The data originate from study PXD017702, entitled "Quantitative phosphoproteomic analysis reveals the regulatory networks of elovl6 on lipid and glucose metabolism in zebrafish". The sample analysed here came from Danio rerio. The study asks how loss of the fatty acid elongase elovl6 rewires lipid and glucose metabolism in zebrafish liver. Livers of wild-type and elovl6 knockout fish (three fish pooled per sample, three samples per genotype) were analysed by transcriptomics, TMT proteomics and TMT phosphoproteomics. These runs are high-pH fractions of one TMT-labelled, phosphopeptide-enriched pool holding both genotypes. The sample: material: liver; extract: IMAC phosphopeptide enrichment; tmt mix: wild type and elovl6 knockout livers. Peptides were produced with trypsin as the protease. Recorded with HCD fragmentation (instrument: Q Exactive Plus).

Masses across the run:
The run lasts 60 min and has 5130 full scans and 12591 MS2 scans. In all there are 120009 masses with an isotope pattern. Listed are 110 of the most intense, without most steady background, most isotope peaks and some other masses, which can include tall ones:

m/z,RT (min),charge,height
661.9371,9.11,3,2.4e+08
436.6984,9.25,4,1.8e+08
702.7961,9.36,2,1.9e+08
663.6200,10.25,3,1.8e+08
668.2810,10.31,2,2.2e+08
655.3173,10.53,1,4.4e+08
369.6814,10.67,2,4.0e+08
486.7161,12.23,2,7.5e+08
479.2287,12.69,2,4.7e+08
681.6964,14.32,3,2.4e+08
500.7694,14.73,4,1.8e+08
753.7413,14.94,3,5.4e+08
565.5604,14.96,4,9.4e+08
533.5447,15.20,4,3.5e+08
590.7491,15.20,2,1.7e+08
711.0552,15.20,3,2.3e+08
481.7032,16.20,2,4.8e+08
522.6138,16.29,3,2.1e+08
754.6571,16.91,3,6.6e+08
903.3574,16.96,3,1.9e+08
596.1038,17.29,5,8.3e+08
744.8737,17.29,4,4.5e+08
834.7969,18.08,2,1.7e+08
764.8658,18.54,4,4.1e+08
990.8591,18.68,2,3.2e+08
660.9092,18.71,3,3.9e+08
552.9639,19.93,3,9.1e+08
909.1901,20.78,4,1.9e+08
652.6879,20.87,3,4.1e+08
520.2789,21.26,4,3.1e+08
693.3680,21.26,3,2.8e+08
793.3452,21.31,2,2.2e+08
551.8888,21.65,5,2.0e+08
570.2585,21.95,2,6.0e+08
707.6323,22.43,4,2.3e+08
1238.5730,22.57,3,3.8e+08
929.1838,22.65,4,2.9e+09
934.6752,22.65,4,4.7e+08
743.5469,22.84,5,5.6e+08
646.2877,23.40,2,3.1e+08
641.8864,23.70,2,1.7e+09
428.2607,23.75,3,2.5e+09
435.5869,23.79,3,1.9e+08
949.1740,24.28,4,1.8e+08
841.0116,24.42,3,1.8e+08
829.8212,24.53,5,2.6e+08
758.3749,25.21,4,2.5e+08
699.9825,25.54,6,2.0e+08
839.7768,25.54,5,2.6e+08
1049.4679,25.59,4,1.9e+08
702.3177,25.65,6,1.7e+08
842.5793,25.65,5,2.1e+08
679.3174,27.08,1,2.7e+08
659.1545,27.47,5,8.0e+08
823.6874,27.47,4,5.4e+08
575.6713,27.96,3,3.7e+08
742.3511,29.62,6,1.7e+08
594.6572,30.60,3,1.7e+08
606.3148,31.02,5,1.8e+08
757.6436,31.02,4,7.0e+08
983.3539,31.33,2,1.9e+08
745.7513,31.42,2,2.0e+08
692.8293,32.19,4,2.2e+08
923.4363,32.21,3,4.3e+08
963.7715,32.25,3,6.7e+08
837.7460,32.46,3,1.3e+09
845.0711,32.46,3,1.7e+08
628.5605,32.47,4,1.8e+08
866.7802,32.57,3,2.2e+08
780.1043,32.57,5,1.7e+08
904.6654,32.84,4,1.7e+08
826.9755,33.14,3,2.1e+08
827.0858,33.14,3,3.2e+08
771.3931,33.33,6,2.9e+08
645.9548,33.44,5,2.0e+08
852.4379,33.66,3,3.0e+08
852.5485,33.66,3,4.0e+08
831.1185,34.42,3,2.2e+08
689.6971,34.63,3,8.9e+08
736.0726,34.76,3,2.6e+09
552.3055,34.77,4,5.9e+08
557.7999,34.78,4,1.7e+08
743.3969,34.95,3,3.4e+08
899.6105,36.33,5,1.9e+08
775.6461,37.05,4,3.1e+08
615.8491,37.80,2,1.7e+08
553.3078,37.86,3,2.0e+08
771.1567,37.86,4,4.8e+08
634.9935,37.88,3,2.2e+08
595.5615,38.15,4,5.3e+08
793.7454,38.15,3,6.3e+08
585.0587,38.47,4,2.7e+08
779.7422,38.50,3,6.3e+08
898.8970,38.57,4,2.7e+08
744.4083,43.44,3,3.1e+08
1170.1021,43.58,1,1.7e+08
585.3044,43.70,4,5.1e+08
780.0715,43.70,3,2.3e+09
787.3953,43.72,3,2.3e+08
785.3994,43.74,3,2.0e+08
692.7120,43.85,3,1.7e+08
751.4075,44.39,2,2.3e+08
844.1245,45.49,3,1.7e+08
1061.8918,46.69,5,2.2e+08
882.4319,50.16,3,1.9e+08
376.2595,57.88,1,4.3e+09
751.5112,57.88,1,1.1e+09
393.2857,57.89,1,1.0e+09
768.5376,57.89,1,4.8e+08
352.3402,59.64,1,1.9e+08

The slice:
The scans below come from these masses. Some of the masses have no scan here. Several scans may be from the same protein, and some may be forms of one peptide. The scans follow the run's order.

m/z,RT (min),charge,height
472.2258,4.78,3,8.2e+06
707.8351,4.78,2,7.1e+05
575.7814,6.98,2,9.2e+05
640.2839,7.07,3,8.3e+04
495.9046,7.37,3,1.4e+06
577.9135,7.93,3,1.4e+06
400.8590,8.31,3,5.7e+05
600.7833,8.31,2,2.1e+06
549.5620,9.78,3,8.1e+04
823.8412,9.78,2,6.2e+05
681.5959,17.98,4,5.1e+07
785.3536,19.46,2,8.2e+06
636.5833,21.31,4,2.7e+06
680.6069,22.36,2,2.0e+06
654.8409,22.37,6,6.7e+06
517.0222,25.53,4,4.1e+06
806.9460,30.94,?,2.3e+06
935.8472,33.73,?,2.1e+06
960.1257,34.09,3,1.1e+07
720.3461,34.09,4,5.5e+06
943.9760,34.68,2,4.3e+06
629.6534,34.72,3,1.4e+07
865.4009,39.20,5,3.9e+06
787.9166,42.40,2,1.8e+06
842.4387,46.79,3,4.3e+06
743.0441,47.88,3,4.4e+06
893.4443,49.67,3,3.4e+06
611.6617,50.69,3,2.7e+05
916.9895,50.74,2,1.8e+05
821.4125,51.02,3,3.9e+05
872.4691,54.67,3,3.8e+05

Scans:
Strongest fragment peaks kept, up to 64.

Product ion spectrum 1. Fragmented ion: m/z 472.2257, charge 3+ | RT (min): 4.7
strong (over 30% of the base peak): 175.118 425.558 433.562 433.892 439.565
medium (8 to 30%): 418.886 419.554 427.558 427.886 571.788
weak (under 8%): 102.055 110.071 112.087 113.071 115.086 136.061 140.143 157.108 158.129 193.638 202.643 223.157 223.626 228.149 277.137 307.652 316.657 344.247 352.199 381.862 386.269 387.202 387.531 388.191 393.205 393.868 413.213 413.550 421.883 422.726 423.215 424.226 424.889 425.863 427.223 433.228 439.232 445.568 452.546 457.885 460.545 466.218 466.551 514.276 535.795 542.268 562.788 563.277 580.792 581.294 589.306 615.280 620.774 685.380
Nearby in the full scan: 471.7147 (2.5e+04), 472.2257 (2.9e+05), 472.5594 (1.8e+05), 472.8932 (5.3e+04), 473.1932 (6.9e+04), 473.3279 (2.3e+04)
Annotated peaks: 175.118 is y1 +R | 223.626 is y3++ +RD | 316.657 is y5++ +GE | 386.269 is b1 +(+229.16)-R | 193.638 is b1++ | 277.137 is b2++ +S(+79.97) | 620.774 is b8++ | 157.108 is y1-H2O | 615.280 is y5-NH3 | 307.652 is y5-H2O++ | 228.149 is b2-H3PO4++ | 685.380 is b4-H3PO4 | 514.276 is b7-H3PO4++ | 571.788 is b8-H3PO4++ | 439.565 is prec-H3PO4+++ | 466.218 is prec-H2O+++ | 466.551 is prec-NH3+++ | 102.055 is imm. E | 112.087 is imm. R-NH3
Peptide matches: {"(+229.16)-RS(+79.97)TEGERDR": "probable"}
Source protein: Apoptotic chromatin condensation inducer 1b (acin1b, F1Q511)

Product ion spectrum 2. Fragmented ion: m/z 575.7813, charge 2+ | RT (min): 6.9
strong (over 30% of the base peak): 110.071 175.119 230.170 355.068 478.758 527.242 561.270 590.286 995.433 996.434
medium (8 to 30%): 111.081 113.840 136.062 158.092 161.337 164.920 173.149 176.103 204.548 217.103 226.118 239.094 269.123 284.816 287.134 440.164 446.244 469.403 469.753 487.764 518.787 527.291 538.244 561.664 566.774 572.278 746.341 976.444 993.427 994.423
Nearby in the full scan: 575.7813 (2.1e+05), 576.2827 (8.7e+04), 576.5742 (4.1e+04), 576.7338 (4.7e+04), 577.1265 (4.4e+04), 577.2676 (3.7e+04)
Annotated peaks: 175.119 is y1 +R | 590.286 is y5 | 446.244 is b2 +(+229.16)-SE | 561.270 is b3 +D | 976.444 is b7 | 158.092 is y1-NH3 | 287.134 is y2-NH3 | 572.278 is y5-H2O | 566.774 is prec-H2O++ | 230.170 is whole tag
Peptide matches: {"(+229.16)-SEDQGTER": "uncertain"}
Source protein: Eukaryotic translation initiation factor 4B (eif4ba, A0A0R4IMF6), if the peptide is right

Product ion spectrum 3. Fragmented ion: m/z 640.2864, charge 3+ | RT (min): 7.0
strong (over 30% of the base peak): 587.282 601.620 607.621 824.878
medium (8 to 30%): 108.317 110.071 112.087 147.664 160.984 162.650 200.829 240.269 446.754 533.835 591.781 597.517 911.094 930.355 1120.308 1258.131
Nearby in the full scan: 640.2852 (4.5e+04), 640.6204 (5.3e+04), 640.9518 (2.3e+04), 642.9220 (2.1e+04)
Annotated peaks: no ion series assigned
Peptide matches: no reliable match

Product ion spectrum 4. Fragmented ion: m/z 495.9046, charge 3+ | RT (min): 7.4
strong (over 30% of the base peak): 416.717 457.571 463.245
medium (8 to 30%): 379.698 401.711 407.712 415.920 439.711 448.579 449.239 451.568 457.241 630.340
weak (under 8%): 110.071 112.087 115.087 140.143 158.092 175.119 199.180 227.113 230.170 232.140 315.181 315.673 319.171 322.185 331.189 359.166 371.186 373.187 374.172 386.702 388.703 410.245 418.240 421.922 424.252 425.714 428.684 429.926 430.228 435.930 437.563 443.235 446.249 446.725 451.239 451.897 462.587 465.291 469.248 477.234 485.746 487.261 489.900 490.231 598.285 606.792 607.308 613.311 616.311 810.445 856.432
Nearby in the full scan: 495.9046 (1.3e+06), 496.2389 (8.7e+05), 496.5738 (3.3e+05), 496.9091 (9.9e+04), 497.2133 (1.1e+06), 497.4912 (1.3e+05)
Annotated peaks: 175.119 is y1 +R | 232.140 is y2 +G | 319.171 is y3 +S | 418.240 is y4 +V | 428.684 is y7++ +DRS(+79.97) | 630.340 is b3 +(+229.16)-ERD | 315.673 is b3++ | 373.187 is b4++ +D | 451.239 is b5++ +R | 158.092 is y1-NH3 | 487.261 is y5-H3PO4 | 322.185 is y6-H3PO4++ | 379.698 is y7-H3PO4++ | 613.311 is b3-NH3 | 485.746 is b6-H3PO4++ | 607.308 is b9-H3PO4++ | 463.245 is prec-H3PO4+++ | 489.900 is prec-H2O+++ | 490.231 is prec-NH3+++ | 112.087 is imm. R-NH3 | 230.170 is whole tag
Peptide matches: {"(+229.16)-ERDDRS(+79.97)VSGR": "secure"}
Source protein: Eukaryotic translation initiation factor 4B (eif4ba, A0A0R4IMF6)

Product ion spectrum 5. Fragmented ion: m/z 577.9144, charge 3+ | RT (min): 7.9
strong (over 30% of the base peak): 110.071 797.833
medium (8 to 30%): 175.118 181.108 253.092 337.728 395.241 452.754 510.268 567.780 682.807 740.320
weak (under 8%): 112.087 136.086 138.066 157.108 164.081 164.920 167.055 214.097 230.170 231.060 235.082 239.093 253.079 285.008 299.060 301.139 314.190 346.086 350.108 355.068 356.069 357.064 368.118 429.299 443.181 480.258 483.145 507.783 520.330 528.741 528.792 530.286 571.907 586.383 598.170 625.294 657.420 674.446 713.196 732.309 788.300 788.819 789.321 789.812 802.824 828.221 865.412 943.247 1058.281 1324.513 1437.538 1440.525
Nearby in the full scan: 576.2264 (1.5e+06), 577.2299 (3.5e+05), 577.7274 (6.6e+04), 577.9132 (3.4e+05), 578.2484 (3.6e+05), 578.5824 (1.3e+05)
Annotated peaks: 175.118 is y1 +R | 674.446 is y4 +AK(+229.16)A | 337.728 is y4++ | 395.241 is y5++ +D | 452.754 is y6++ +D | 510.268 is y7++ +D | 567.780 is y8++ +D | 625.294 is y9++ +D | 682.807 is y10++ +D | 740.320 is y11++ +D | 797.833 is y12++ +D | 253.092 is b2 +HD | 368.118 is b3 +D | 483.145 is b4 +D | 598.170 is b5 +D | 713.196 is b6 +D | 828.221 is b7 +D | 943.247 is b8 +D | 1058.281 is b9 +D | 157.108 is y1-H2O | 586.383 is y3-NH3 | 657.420 is y4-NH3 | 789.321 is y12-NH3++ | 235.082 is b2-H2O | 350.108 is b3-H2O | 571.907 is prec-H2O+++ | 231.060 is internal DD | 346.086 is internal DDD | 429.299 is internal AK(+229.16) | 110.071 is imm. H | 112.087 is imm. R-NH3 | 230.170 is whole tag
Peptide matches: {"HDDDDDDDDAK(+229.16)AR": "secure"}
Source protein: Ecm29 proteasome adaptor and scaffold (ecpas, B8A5L1)

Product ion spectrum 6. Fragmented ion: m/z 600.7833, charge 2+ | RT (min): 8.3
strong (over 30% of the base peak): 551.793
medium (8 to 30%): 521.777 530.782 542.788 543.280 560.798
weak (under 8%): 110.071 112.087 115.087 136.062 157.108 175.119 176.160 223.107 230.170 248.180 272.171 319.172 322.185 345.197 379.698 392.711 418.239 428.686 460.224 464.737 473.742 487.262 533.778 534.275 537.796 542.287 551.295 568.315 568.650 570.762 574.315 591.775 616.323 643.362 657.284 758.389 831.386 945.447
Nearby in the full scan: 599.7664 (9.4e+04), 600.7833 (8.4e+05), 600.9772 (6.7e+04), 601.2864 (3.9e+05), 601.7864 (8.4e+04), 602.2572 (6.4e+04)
Against scan 4, this peptide measures about 285.14 Da lighter. The peaks in common include that scan's y1, y3, y4 and y7++. Shifted by that mass: that scan's b3 to 345.197 (b1 here).
Annotated peaks: 175.119 is y1 +R | 319.172 is y3 +SG | 418.239 is y4 +V | 428.686 is y7++ +DRS(+79.97) | 345.197 is b1 +(+229.16)-D | 460.224 is b2 +D | 616.323 is b3 +R | 157.108 is y1-H2O | 487.262 is y5-H3PO4 | 643.362 is y6-H3PO4 | 322.185 is y6-H3PO4++ | 758.389 is y7-H3PO4 | 379.698 is y7-H3PO4++ | 392.711 is b5-H3PO4++ | 464.737 is b7-H3PO4++ | 551.793 is prec-H3PO4++ | 591.775 is prec-H2O++ | 112.087 is imm. R-NH3 | 230.170 is whole tag
Peptide matches: {"(+229.16)-DDRS(+79.97)VSGR": "secure"}
Source protein: Eukaryotic translation initiation factor 4B (eif4ba, A0A0R4IMF6)

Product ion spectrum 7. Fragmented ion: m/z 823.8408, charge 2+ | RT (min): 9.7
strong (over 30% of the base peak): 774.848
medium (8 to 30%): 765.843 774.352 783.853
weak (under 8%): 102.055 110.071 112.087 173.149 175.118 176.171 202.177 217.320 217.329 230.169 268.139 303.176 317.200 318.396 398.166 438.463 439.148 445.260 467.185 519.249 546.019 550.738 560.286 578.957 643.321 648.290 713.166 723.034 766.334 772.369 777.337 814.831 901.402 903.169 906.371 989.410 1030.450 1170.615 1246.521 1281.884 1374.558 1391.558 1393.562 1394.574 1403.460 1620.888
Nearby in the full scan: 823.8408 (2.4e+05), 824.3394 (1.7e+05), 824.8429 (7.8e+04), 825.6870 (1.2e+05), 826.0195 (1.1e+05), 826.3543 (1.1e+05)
Annotated peaks: 175.118 is y1 +R | 303.176 is y2 +Q | 519.249 is y4 +SE | 648.290 is y5 +E | 777.337 is y6 +E | 906.371 is y7 +E | 317.200 is b1 +(+229.16)-S | 445.260 is b2 +Q | 560.286 is b3 +D | 989.410 is y8-H3PO4 | 643.321 is b4-H3PO4 | 772.369 is b5-H3PO4 | 901.402 is b6-H3PO4 | 1030.450 is b7-H3PO4 | 1246.521 is b9-H3PO4 | 774.848 is prec-H3PO4++ | 814.831 is prec-H2O++ | 102.055 is imm. E | 112.087 is imm. R-NH3 | 230.169 is whole tag
Peptide matches: {"(+229.16)-SQDT(+79.97)EEESEQR": "secure"}
Source protein: KICSTOR complex protein kaptin (kptn, Q6DC73)

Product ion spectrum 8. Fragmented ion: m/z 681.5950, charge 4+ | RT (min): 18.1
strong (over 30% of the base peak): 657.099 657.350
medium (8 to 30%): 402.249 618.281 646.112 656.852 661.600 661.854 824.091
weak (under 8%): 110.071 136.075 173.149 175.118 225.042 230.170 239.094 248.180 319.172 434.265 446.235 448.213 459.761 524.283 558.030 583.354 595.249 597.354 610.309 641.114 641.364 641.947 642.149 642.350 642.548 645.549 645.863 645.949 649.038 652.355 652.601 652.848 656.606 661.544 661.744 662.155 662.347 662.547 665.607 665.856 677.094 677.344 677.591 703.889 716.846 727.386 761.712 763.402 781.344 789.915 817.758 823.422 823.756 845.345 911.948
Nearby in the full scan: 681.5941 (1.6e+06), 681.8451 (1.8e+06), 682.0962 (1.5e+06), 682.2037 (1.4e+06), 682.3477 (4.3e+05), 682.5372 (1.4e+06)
Annotated peaks: 175.118 is y1 +R | 446.235 is y4 +PSS | 402.249 is y5++ +K(+229.16) | 459.761 is y6++ +D | 524.283 is y7++ +E | 610.309 is y9++ +GD | 597.354 is b7++ | 716.846 is y12-H3PO4++ | 703.889 is b10-H3PO4++ | 789.915 is b12-H3PO4++ | 911.948 is b14-H3PO4++ | 657.099 is prec-H3PO4++++ | 677.094 is prec-H2O++++ | 110.071 is imm. H | 230.170 is whole tag | 657.350 is prec-H3PO4++++ 13C | 677.344 is prec-H2O++++ 13C | 677.591 is prec-H2O++++ 13C2
Peptide matches: {"(+229.16)-LGPSHK(+229.16)DSGS(+79.97)GDEDK(+229.16)PSSR": "uncertain", "(+229.16)-LGPSHK(+229.16)DS(+79.97)GSGDEDK(+229.16)PSSR": "outside chance"}
Source protein: Nuclear cap-binding protein subunit 3 (ncbp3, Q803E1)

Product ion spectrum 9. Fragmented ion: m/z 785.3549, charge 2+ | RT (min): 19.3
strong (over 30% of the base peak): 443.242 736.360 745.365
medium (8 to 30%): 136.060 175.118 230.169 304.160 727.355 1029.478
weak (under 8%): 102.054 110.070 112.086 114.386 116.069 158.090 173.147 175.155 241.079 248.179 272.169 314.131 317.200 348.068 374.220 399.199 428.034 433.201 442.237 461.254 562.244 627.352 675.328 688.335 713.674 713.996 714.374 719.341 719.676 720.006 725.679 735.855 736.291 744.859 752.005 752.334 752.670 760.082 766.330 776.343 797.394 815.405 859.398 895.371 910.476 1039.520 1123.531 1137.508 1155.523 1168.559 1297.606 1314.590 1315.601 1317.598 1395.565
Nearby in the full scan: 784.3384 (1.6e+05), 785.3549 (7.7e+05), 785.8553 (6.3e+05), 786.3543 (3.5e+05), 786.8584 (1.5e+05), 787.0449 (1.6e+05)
Annotated peaks: 175.118 is y1 +R | 304.160 is y2 +E | 433.201 is y3 +E | 562.244 is y4 +E | 675.328 is y5 +I | 1029.478 is y8 +PQE | 317.200 is b1 +(+229.16)-S | 374.220 is b2 +G | 766.330 is b5 +S(+79.97)PQ | 895.371 is b6 +E | 158.090 is y1-NH3 | 1155.523 is y10-H3PO4 | 443.242 is b3-H3PO4 | 797.394 is b6-H3PO4 | 910.476 is b7-H3PO4 | 1039.520 is b8-H3PO4 | 1168.559 is b9-H3PO4 | 1297.606 is b10-H3PO4 | 736.360 is prec-H3PO4++ | 776.343 is prec-H2O++ | 102.054 is imm. E | 112.086 is imm. R-NH3 | 230.169 is whole tag
Peptide matches: {"(+229.16)-SGS(+79.97)PQEIEEER": "secure"}
Source protein: Ribosomal oxygenase 2 isoform X3 (riox2, A0AC58GJ38)

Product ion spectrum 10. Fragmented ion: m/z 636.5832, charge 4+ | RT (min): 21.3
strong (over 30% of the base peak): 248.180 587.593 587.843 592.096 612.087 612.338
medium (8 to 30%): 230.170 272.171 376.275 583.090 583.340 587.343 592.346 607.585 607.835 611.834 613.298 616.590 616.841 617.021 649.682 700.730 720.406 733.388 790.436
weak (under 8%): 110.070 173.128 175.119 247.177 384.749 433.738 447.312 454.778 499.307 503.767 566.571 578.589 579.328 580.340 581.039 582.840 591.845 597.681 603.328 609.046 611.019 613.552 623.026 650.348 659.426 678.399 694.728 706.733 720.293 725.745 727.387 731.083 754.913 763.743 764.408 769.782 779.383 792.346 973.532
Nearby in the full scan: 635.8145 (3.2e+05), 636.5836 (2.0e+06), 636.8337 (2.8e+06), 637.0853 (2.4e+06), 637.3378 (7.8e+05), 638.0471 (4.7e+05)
Annotated peaks: 376.275 is y1 +K(+229.16) | 678.399 is y4 +SSQ | 720.406 is y9++ | 649.682 is y13+++ | 433.738 is b5++ | 754.913 is y10-H3PO4++ | 790.436 is y11-H3PO4++ | 499.307 is b3-H3PO4 | 384.749 is b5-H3PO4++ | 503.767 is b7-H3PO4++ | 612.087 is prec-H3PO4++++ | 230.170 is whole tag | 612.338 is prec-H3PO4++++ 13C
Peptide matches: {"(+229.16)-LS(+79.97)SLRAS(+79.97)TSK(+229.16)SESSQK(+229.16)": "uncertain", "(+229.16)-LSS(+79.97)LRAS(+79.97)TSK(+229.16)SESSQK(+229.16)": "uncertain"}
Source protein: 40S ribosomal protein S6 (rps6, Q6DHL6)

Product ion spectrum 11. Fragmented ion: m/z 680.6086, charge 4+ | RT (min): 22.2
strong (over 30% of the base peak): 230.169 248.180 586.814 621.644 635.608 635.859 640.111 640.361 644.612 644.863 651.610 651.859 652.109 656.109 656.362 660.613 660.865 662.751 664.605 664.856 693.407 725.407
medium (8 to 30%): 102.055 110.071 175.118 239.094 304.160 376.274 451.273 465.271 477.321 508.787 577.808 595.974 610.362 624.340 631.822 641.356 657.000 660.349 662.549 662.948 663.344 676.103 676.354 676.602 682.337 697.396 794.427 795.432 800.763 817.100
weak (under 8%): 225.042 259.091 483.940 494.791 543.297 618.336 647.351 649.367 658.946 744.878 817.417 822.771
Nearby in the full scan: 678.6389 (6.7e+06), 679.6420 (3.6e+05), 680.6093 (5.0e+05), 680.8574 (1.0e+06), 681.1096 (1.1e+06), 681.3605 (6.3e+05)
Annotated peaks: 376.274 is y1 +K(+229.16) | 477.321 is y2 +T | 725.407 is y8++ | 483.940 is y8+++ | 465.271 is b6++ | 508.787 is b7++ +S | 693.407 is y8-CH4SO++ | 543.297 is b8-H2O++ | 586.814 is b9-H3PO4++ | 656.109 is prec-H3PO4++++ | 664.605 is prec-CH4SO++++ | 676.103 is prec-H2O++++ | 676.354 is prec-NH3++++ | 230.169 is whole tag | 656.362 is prec-H3PO4++++ 13C | 664.856 is prec-CH4SO++++ 13C | 676.602 is prec-NH3++++ 13C
Peptide matches: {"(+229.16)-RYPPSVSSS(+79.97)PQK(+229.16)DM(+15.99)QTK(+229.16)": "favoured", "(+229.16)-RYPPSVSS(+79.97)SPQK(+229.16)DM(+15.99)QTK(+229.16)": "outside chance"}
Source protein: Ubiquitin-associated protein 2-like isoform X1 (ubap2l, A0A8M2B5X1)

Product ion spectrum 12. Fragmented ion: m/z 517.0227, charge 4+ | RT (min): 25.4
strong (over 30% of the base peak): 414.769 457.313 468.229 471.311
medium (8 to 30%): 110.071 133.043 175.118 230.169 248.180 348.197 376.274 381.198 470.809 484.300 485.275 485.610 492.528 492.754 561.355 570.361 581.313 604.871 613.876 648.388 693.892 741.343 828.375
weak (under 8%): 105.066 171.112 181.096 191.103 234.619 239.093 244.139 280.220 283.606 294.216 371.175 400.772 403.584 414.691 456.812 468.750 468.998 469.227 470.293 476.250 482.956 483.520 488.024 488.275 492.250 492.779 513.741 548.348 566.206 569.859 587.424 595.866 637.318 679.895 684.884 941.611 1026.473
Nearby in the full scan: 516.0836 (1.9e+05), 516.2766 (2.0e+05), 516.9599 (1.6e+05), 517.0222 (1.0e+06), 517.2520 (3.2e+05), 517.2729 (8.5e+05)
Annotated peaks: 175.118 is y1 +R | 566.206 is y4 +SHS(+79.97) | 283.606 is y4++ | 587.424 is b1 +(+229.16)-K(+229.16) | 294.216 is b1++ | 414.769 is b4++ +PSG | 941.611 is b5 +L | 471.311 is b5++ | 570.361 is b7++ +PT | 613.876 is b8++ +S | 693.892 is b9++ +C(+57.02) | 244.139 is y2-H3PO4 | 381.198 is y3-H3PO4 | 191.103 is y3-H3PO4++ | 468.229 is y4-H3PO4 | 234.619 is y4-H3PO4++ | 581.313 is y5-H3PO4 | 741.343 is y6-H3PO4 | 371.175 is y6-H3PO4++ | 828.375 is y7-H3PO4 | 414.691 is y7-H3PO4++ | 1026.473 is y9-H3PO4 | 513.741 is y9-H3PO4++ | 561.355 is b7-H2O++ | 604.871 is b8-H2O++ | 684.884 is b9-H2O++ | 492.528 is prec-H3PO4++++ | 171.112 is internal GL | 110.071 is imm. H | 133.043 is imm. C(cam) | 230.169 is whole tag | 492.779 is prec-H3PO4++++ 13C
Peptide matches: {"(+229.16)-K(+229.16)PSGLPTSC(+57.02)LSHS(+79.97)R": "secure"}
Source protein: Testis-expressed protein 2 isoform X1 (tex2, A0AC58IZU5)

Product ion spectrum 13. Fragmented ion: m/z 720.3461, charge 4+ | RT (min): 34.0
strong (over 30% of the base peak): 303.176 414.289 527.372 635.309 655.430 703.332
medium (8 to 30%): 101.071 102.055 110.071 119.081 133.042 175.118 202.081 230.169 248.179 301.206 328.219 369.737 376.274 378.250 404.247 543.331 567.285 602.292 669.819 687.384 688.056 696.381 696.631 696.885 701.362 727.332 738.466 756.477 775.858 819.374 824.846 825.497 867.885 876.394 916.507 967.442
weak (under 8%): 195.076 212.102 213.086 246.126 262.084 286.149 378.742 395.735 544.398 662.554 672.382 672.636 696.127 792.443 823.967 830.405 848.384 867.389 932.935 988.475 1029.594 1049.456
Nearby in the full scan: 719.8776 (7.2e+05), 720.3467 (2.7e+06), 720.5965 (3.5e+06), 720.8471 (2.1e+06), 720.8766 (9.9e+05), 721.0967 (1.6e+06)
Annotated peaks: 175.118 is y1 +R | 303.176 is y2 +Q | 703.332 is y6 | 635.309 is y11++ | 824.846 is y14++ +PDS(+79.97) | 301.206 is b1 +(+229.16)-A | 414.289 is b2 +L | 527.372 is b3 +I | 655.430 is b4 +Q | 756.477 is b5 +T | 916.507 is b6 +C(+57.02) | 1029.594 is b7 +L | 286.149 is y2-NH3 | 669.819 is y12-H3PO4++ | 727.332 is y13-H3PO4++ | 775.858 is y14-H3PO4++ | 819.374 is y15-H3PO4++ | 876.394 is y16-H3PO4++ | 932.935 is y17-H3PO4++ | 738.466 is b5-H2O | 202.081 is internal NS | 213.086 is internal PD | 262.084 is internal TC(+57.02) | 567.285 is internal PPRTD | 101.071 is imm. Q | 133.042 is imm. C(cam) | 230.169 is whole tag
Peptide matches: {"(+229.16)-ALIQTC(+57.02)LNSPDS(+79.97)PPRTDPSTDQR": "secure"}
Source protein: Serum response factor (srfa, A8HAM3)

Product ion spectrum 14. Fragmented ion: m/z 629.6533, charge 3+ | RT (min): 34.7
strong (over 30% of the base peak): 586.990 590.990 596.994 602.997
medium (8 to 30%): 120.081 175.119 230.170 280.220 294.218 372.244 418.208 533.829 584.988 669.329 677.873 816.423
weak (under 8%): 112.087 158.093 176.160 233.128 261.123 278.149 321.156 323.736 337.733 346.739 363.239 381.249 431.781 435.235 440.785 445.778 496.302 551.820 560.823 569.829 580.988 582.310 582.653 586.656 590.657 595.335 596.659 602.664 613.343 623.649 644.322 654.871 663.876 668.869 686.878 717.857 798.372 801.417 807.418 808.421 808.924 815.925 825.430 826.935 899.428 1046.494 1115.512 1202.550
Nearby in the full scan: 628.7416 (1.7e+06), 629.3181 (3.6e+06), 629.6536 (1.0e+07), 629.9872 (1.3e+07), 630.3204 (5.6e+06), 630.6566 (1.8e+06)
Annotated peaks: 175.119 is y1 +R | 435.235 is y3 +PY | 582.310 is y4 +F | 669.329 is y5 +S | 798.372 is y6 +E | 899.428 is y7 +T | 1046.494 is y8 +F | 294.218 is b1++ +(+229.16)-K(+229.16) | 337.733 is b2++ +S | 158.093 is y1-NH3 | 321.156 is y2-NH3 | 418.208 is y3-NH3 | 1115.512 is y9-H3PO4 | 1202.550 is y10-H3PO4 | 372.244 is b3-H3PO4++ | 445.778 is b4-H3PO4++ | 496.302 is b5-H3PO4++ | 560.823 is b6-H3PO4++ | 644.322 is b7-H2O++ | 677.873 is b8-H3PO4++ | 717.857 is b8-H2O++ | 596.994 is prec-H3PO4+++ | 623.649 is prec-H2O+++ | 233.128 is internal PY-CO | 261.123 is internal PY | 112.087 is imm. R-NH3 | 120.081 is imm. F | 230.170 is whole tag
Peptide matches: {"(+229.16)-K(+229.16)SS(+79.97)FTESFPYR": "probable"}
Source protein: F-box only protein 30b (fbxo30b, Q7SYE9)

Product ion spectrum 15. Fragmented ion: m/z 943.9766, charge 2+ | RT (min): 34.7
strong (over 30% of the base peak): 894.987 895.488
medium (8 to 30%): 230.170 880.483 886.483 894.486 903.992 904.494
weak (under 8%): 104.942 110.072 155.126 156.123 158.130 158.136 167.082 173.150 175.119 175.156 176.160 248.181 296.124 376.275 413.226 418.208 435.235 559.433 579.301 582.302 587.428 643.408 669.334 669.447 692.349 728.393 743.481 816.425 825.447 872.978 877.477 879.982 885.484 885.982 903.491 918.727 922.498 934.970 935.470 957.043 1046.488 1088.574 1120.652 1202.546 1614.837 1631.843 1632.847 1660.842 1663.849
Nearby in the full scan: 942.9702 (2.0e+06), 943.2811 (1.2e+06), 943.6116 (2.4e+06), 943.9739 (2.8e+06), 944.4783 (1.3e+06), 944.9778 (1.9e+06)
Same neutral mass as scan 14, in a different charge state and at about the same time. Shared peaks include that scan's y1, y3, y4, y5 and y8.
Annotated peaks: 175.119 is y1 +R | 435.235 is y3 +PY | 582.302 is y4 +F | 669.334 is y5 +S | 1046.488 is y8 +FTE | 587.428 is b1 +(+229.16)-K(+229.16) | 418.208 is y3-NH3 | 1202.546 is y10-H3PO4 | 743.481 is b3-H3PO4 | 559.433 is a1 | 894.987 is prec-H3PO4++ | 934.970 is prec-H2O++ | 935.470 is prec-NH3++ | 230.170 is whole tag | 895.488 is prec-H3PO4++ 13C
Peptide matches: {"(+229.16)-K(+229.16)SS(+79.97)FTESFPYR": "uncertain", "(+229.16)-K(+229.16)S(+79.97)SFTESFPYR": "uncertain"}
Source protein: F-box only protein 30b (fbxo30b, Q7SYE9)

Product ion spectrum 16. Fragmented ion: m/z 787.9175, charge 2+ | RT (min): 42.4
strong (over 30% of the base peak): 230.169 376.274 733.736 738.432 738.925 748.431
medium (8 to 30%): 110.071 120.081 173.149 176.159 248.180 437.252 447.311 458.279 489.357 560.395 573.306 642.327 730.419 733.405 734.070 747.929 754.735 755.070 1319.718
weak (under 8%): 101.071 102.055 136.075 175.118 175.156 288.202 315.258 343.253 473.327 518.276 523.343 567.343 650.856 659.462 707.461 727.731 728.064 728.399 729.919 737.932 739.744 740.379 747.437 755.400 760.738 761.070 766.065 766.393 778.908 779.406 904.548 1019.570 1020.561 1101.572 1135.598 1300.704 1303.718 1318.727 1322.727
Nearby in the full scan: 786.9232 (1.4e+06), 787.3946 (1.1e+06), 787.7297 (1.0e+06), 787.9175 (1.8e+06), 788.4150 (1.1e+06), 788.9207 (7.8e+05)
Annotated peaks: 376.274 is y1 +K(+229.16) | 489.357 is y2 +I | 560.395 is y3 +A | 707.461 is y4 +F | 343.253 is b1 +(+229.16)-I | 458.279 is b2 +D | 573.306 is b3 +D | 904.548 is y6-H3PO4 | 1019.570 is y7-H3PO4 | 642.327 is b4-H3PO4 | 1101.572 is b8-H3PO4 | 315.258 is a1 | 738.925 is prec-H3PO4++ | 778.908 is prec-H2O++ | 779.406 is prec-NH3++ | 101.071 is imm. Q | 120.081 is imm. F | 230.169 is whole tag
Peptide matches: {"(+229.16)-IDDS(+79.97)QFAIK(+229.16)": "secure"}
Source protein: Protein GOLM2 (golm2, E7FBP9)

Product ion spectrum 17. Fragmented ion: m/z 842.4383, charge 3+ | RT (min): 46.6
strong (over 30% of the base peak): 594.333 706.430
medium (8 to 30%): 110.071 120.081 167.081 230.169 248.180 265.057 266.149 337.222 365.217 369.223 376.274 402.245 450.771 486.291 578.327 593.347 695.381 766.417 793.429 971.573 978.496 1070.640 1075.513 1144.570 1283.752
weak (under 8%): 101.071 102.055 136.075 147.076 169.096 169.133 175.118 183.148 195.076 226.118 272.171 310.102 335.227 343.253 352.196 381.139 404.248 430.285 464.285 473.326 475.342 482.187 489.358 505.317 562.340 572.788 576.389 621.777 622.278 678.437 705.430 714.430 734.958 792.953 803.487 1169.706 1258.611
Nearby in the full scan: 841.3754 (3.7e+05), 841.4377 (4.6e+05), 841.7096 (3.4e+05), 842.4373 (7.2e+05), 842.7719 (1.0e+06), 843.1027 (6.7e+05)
Annotated peaks: 175.118 is y1 +R | 272.171 is y2 +P | 369.223 is y3 +P | 594.333 is y5 +PQ | 695.381 is y6 +T | 766.417 is y7 +A | 978.496 is y9 +PD | 621.777 is y11++ +PS(+79.97) | 343.253 is b1 +(+229.16)-L | 430.285 is b2 +S | 593.347 is b3 +Y | 706.430 is b4 +L | 803.487 is b5 +P | 971.573 is b7 +PA | 1070.640 is b8 +V | 1169.706 is b9 +V | 1283.752 is b10 +N | 352.196 is y3-NH3 | 1144.570 is y11-H3PO4 | 572.788 is y11-H3PO4++ | 1258.611 is y12-H3PO4 | 678.437 is a4 | 169.096 is internal PA | 226.118 is internal PQ | 265.057 is internal PS(+79.97) | 266.149 is internal PPA | 365.217 is internal PPAV | 464.285 is internal PPAVV | 578.327 is internal PPAVVN | 101.071 is imm. Q | 136.075 is imm. Y | 230.169 is whole tag | 622.278 is y11++ 13C
Peptide matches: {"(+229.16)-LSYLPPAVVNPS(+79.97)PDATPQPPR": "secure"}
Source protein: Sphingosine kinase 2 (sphk2, A0AC58HJW8)

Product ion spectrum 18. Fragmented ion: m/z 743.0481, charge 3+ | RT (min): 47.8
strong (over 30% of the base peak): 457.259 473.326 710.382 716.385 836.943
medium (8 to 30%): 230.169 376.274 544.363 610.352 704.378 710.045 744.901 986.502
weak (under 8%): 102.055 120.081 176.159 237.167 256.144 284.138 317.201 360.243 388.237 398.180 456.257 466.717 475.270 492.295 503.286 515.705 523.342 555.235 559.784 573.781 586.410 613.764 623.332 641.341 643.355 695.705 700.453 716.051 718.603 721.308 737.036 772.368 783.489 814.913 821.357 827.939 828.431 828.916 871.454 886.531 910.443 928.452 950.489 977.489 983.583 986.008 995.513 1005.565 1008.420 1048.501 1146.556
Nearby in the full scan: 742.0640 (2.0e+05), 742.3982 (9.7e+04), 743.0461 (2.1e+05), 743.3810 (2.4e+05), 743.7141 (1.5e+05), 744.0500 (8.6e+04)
Annotated peaks: 376.274 is y1 +K(+229.16) | 473.326 is y2 +P | 237.167 is y2++ | 1146.556 is y7 | 573.781 is y7++ | 317.201 is b1 +(+229.16)-S | 503.286 is b2 +W | 716.385 is b4 +VN | 737.036 is prec-H2O+++ | 102.055 is imm. E | 230.169 is whole tag
Peptide matches: {"(+229.16)-SWVNDHIEYMSYPK(+229.16)": "outside chance"}
Source protein: Alcohol dehydrogenase 8b isoform X1 (adh8b, A0AC58H0Q9), if the peptide is right

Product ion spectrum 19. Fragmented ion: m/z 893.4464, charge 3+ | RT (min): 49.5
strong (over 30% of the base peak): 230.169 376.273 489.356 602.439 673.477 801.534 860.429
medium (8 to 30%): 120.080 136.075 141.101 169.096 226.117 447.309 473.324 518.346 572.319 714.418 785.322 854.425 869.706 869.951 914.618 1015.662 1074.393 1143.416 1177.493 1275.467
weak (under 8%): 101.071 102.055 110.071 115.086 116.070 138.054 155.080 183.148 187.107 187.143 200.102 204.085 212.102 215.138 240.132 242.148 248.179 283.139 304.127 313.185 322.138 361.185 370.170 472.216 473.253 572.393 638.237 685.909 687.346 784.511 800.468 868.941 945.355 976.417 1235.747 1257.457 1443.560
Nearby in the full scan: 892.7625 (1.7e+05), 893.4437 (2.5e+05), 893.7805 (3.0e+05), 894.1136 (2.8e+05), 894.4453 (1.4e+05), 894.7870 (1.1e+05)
Annotated peaks: 376.273 is y1 +K(+229.16) | 489.356 is y2 +I | 602.439 is y3 +L | 673.477 is y4 +A | 801.534 is y5 +Q | 914.618 is y6 +L | 1015.662 is y7 +T | 1235.747 is y9 +GY | 785.322 is b5 | 945.355 is b6 +C(+57.02) | 1074.393 is b7 +E | 1275.467 is b10 +SGG | 1443.560 is b12 +PA | 784.511 is y5-NH3 | 473.253 is b3-H3PO4 | 572.319 is b4-H3PO4 | 687.346 is b5-H3PO4 | 976.417 is b7-H3PO4 | 1143.416 is b8-H2O | 1177.493 is b10-H3PO4 | 1257.457 is b10-H2O | 141.101 is internal PA-CO | 155.080 is internal GP | 169.096 is internal PA | 187.143 is internal TL-CO | 200.102 is internal QA | 212.102 is internal GGP | 215.138 is internal TL | 226.117 is internal GPA | 242.148 is internal LQ | 283.139 is internal GGPA | 304.127 is internal GYT-H2O | 313.185 is internal LQA | 322.138 is internal GYT | 101.071 is imm. Q | 102.055 is imm. E | 136.075 is imm. Y | 230.169 is whole tag
Peptide matches: {"(+229.16)-SSS(+79.97)VDC(+57.02)ESGGPAGYTLQALIK(+229.16)": "uncertain", "(+229.16)-SS(+79.97)SVDC(+57.02)ESGGPAGYTLQALIK(+229.16)": "outside chance", "(+229.16)-S(+79.97)SSVDC(+57.02)ESGGPAGYTLQALIK(+229.16)": "outside chance"}
Source protein: Unconventional myosin-Vb (myo5b, A0A8M9P3E4)

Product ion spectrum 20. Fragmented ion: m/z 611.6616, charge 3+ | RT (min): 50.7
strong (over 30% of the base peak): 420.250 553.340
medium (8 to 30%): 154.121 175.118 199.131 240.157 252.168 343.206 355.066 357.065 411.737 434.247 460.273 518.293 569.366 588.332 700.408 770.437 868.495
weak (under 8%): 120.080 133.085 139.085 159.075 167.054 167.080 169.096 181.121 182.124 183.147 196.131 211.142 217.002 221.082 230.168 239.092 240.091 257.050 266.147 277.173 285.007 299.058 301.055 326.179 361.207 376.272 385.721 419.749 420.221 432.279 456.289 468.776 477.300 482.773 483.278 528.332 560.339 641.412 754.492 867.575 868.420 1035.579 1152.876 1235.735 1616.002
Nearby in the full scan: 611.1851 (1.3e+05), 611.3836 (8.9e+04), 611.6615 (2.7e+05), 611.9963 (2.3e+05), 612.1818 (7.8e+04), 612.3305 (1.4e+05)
Annotated peaks: 175.118 is y1 +R | 343.206 is y3 +PA | 456.289 is y4 +L | 553.340 is y5 +P | 277.173 is y5++ | 700.408 is y6 +F | 868.495 is y8 +PA | 483.278 is y9++ +P | 361.207 is b1 +(+229.16)-M | 460.273 is b2 +V | 588.332 is b3 +Q | 868.420 is b5 +LS(+79.97) | 326.179 is y3-NH3 | 770.437 is b5-H3PO4 | 1035.579 is b8-H3PO4 | 432.279 is a2 | 560.339 is a3 | 266.147 is internal PPA | 120.080 is imm. F | 230.168 is whole tag
Peptide matches: {"(+229.16)-MVQLS(+79.97)PPAFPLPAR": "secure"}
Source protein: T-cell acute lymphocytic leukemia protein 1 homolog (tal1, O93507)

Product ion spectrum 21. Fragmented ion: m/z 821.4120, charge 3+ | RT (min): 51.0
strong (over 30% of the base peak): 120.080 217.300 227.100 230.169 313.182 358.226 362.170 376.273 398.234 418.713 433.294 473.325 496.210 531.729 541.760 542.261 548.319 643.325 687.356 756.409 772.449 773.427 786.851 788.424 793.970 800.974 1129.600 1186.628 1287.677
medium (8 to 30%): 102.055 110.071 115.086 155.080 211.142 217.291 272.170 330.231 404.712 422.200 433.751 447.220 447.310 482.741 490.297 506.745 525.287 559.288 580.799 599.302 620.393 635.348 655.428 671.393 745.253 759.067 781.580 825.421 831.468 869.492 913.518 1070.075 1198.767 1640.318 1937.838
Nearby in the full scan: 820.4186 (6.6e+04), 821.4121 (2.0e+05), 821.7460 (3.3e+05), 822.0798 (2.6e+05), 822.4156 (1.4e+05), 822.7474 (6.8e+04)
Annotated peaks: 272.170 is y2 +PR | 643.325 is y5 +GQW | 756.409 is y6 +I | 869.492 is y7 +L | 1129.600 is y9 +PY | 1186.628 is y10 +G | 1287.677 is y11 +T | 496.210 is b6++ | 531.729 is b7++ +A | 362.170 is b4-H3PO4++ | 418.713 is b5-H3PO4++ | 447.220 is b6-H3PO4++ | 482.741 is b7-H3PO4++ | 230.169 is whole tag
Peptide matches: {"(+229.16)-RTS(+79.97)S(+79.97)LGAITGPYLIGQWPR": "favoured", "(+229.16)-RT(+79.97)SS(+79.97)LGAITGPYLIGQWPR": "outside chance", "(+229.16)-RT(+79.97)S(+79.97)SLGAITGPYLIGQWPR": "outside chance"}
Source protein: Glucocorticoid induced 1a (glcci1a, A1L1Q3)

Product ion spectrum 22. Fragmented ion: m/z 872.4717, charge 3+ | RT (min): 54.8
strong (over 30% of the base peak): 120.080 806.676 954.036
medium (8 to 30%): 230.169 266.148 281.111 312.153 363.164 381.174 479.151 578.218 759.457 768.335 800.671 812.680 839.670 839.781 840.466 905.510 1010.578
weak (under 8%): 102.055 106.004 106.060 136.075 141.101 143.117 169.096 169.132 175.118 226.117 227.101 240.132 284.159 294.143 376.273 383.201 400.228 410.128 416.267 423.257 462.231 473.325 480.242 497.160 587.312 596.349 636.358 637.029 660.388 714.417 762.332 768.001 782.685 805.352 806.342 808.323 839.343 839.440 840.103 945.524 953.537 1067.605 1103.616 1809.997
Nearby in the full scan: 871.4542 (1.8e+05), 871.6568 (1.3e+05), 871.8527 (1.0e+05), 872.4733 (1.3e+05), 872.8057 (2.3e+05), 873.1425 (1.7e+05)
Annotated peaks: 175.118 is y1 +R | 400.228 is y3 +PQ | 596.349 is y5 +PV | 840.466 is y7 +PF | 1809.997 is y13 | 905.510 is y13++ | 954.036 is y14++ +P | 1010.578 is y15++ +L | 1103.616 is y17++ +SV | 410.128 is b3 +(+42.01)-SS(+79.97)L | 497.160 is b4 +S | 383.201 is y3-NH3 | 945.524 is y14-NH3++ | 312.153 is b3-H3PO4 | 479.151 is b4-H2O | 578.218 is b5-H2O | 102.055 is a1 | 226.117 is internal PQ | 227.101 is internal PE | 120.080 is imm. F | 230.169 is whole tag
Peptide matches: {"(+42.01)-SS(+79.97)LSVLPPEC(+57.02)LLK(+229.16)PFPVPQR": "uncertain", "(+42.01)-S(+79.97)SLSVLPPEC(+57.02)LLK(+229.16)PFPVPQR": "uncertain"}
Source protein: Alanine--glyoxylate aminotransferase (agxta, Q6DG86)

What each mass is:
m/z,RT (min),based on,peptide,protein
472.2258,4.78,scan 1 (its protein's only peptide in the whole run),(+229.16)-RS(+79.97)TEGERDR,acin1b (rests on one peptide)
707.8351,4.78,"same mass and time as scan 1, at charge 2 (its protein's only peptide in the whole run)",(+229.16)-RS(+79.97)TEGERDR,acin1b (rests on one peptide)
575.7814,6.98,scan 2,(+229.16)-SEDQGTER (uncertain),"eif4ba, if the peptide is right"
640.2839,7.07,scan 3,not assigned,-
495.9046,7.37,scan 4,(+229.16)-ERDDRS(+79.97)VSGR,eif4ba
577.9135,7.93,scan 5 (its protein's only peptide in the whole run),HDDDDDDDDAK(+229.16)AR,ecpas (rests on one peptide)
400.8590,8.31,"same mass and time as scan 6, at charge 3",(+229.16)-DDRS(+79.97)VSGR,eif4ba
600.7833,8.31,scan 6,(+229.16)-DDRS(+79.97)VSGR,eif4ba
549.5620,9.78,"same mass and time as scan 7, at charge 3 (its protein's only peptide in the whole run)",(+229.16)-SQDT(+79.97)EEESEQR,kptn (rests on one peptide)
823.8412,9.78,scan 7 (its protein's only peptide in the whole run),(+229.16)-SQDT(+79.97)EEESEQR,kptn (rests on one peptide)
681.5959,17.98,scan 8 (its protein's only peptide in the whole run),(+229.16)-LGPSHK(+229.16)DSGS(+79.97)GDEDK(+229.16)PSSR (site uncertain),ncbp3 (rests on one peptide)
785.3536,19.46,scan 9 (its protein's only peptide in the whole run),(+229.16)-SGS(+79.97)PQEIEEER,riox2 (rests on one peptide)
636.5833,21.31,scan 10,(+229.16)-LS(+79.97)SLRAS(+79.97)TSK(+229.16)SESSQK(+229.16) (site uncertain),rps6
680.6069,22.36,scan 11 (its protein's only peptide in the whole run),(+229.16)-RYPPSVSSS(+79.97)PQK(+229.16)DM(+15.99)QTK(+229.16) (site uncertain),ubap2l (rests on one peptide)
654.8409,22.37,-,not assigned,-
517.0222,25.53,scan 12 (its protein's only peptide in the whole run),(+229.16)-K(+229.16)PSGLPTSC(+57.02)LSHS(+79.97)R,tex2 (rests on one peptide)
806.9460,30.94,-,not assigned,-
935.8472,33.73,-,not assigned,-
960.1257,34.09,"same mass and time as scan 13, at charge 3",(+229.16)-ALIQTC(+57.02)LNSPDS(+79.97)PPRTDPSTDQR,srfa
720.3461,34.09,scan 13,(+229.16)-ALIQTC(+57.02)LNSPDS(+79.97)PPRTDPSTDQR,srfa
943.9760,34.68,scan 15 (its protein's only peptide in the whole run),(+229.16)-K(+229.16)SS(+79.97)FTESFPYR (site uncertain),fbxo30b (rests on one peptide)
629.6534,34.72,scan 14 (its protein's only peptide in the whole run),(+229.16)-K(+229.16)SS(+79.97)FTESFPYR,fbxo30b (rests on one peptide)
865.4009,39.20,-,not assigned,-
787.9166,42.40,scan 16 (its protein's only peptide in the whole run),(+229.16)-IDDS(+79.97)QFAIK(+229.16),golm2 (rests on one peptide)
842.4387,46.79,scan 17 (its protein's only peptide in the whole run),(+229.16)-LSYLPPAVVNPS(+79.97)PDATPQPPR,sphk2 (rests on one peptide)
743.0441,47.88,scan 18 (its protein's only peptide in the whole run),(+229.16)-SWVNDHIEYMSYPK(+229.16) (only a guess),"adh8b, if the peptide is right (rests on one peptide)"
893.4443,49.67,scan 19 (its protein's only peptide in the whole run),(+229.16)-SSS(+79.97)VDC(+57.02)ESGGPAGYTLQALIK(+229.16) (site uncertain),myo5b (rests on one peptide)
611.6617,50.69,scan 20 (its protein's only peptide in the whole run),(+229.16)-MVQLS(+79.97)PPAFPLPAR,tal1 (rests on one peptide)
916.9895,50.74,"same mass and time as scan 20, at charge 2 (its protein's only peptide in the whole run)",(+229.16)-MVQLS(+79.97)PPAFPLPAR,tal1 (rests on one peptide)
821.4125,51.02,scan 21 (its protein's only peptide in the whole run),(+229.16)-RTS(+79.97)S(+79.97)LGAITGPYLIGQWPR (site uncertain),glcci1a (rests on one peptide)
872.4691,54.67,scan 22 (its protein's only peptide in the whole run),(+42.01)-SS(+79.97)LSVLPPEC(+57.02)LLK(+229.16)PFPVPQR (site uncertain),agxta (rests on one peptide)

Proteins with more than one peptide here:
- Scans 4 and 6: 2 peptides of Eukaryotic translation initiation factor 4B (eif4ba, A0A0R4IMF6). These scans cover residues 178-187 of its 616 residues. Scan 2 may belong here too.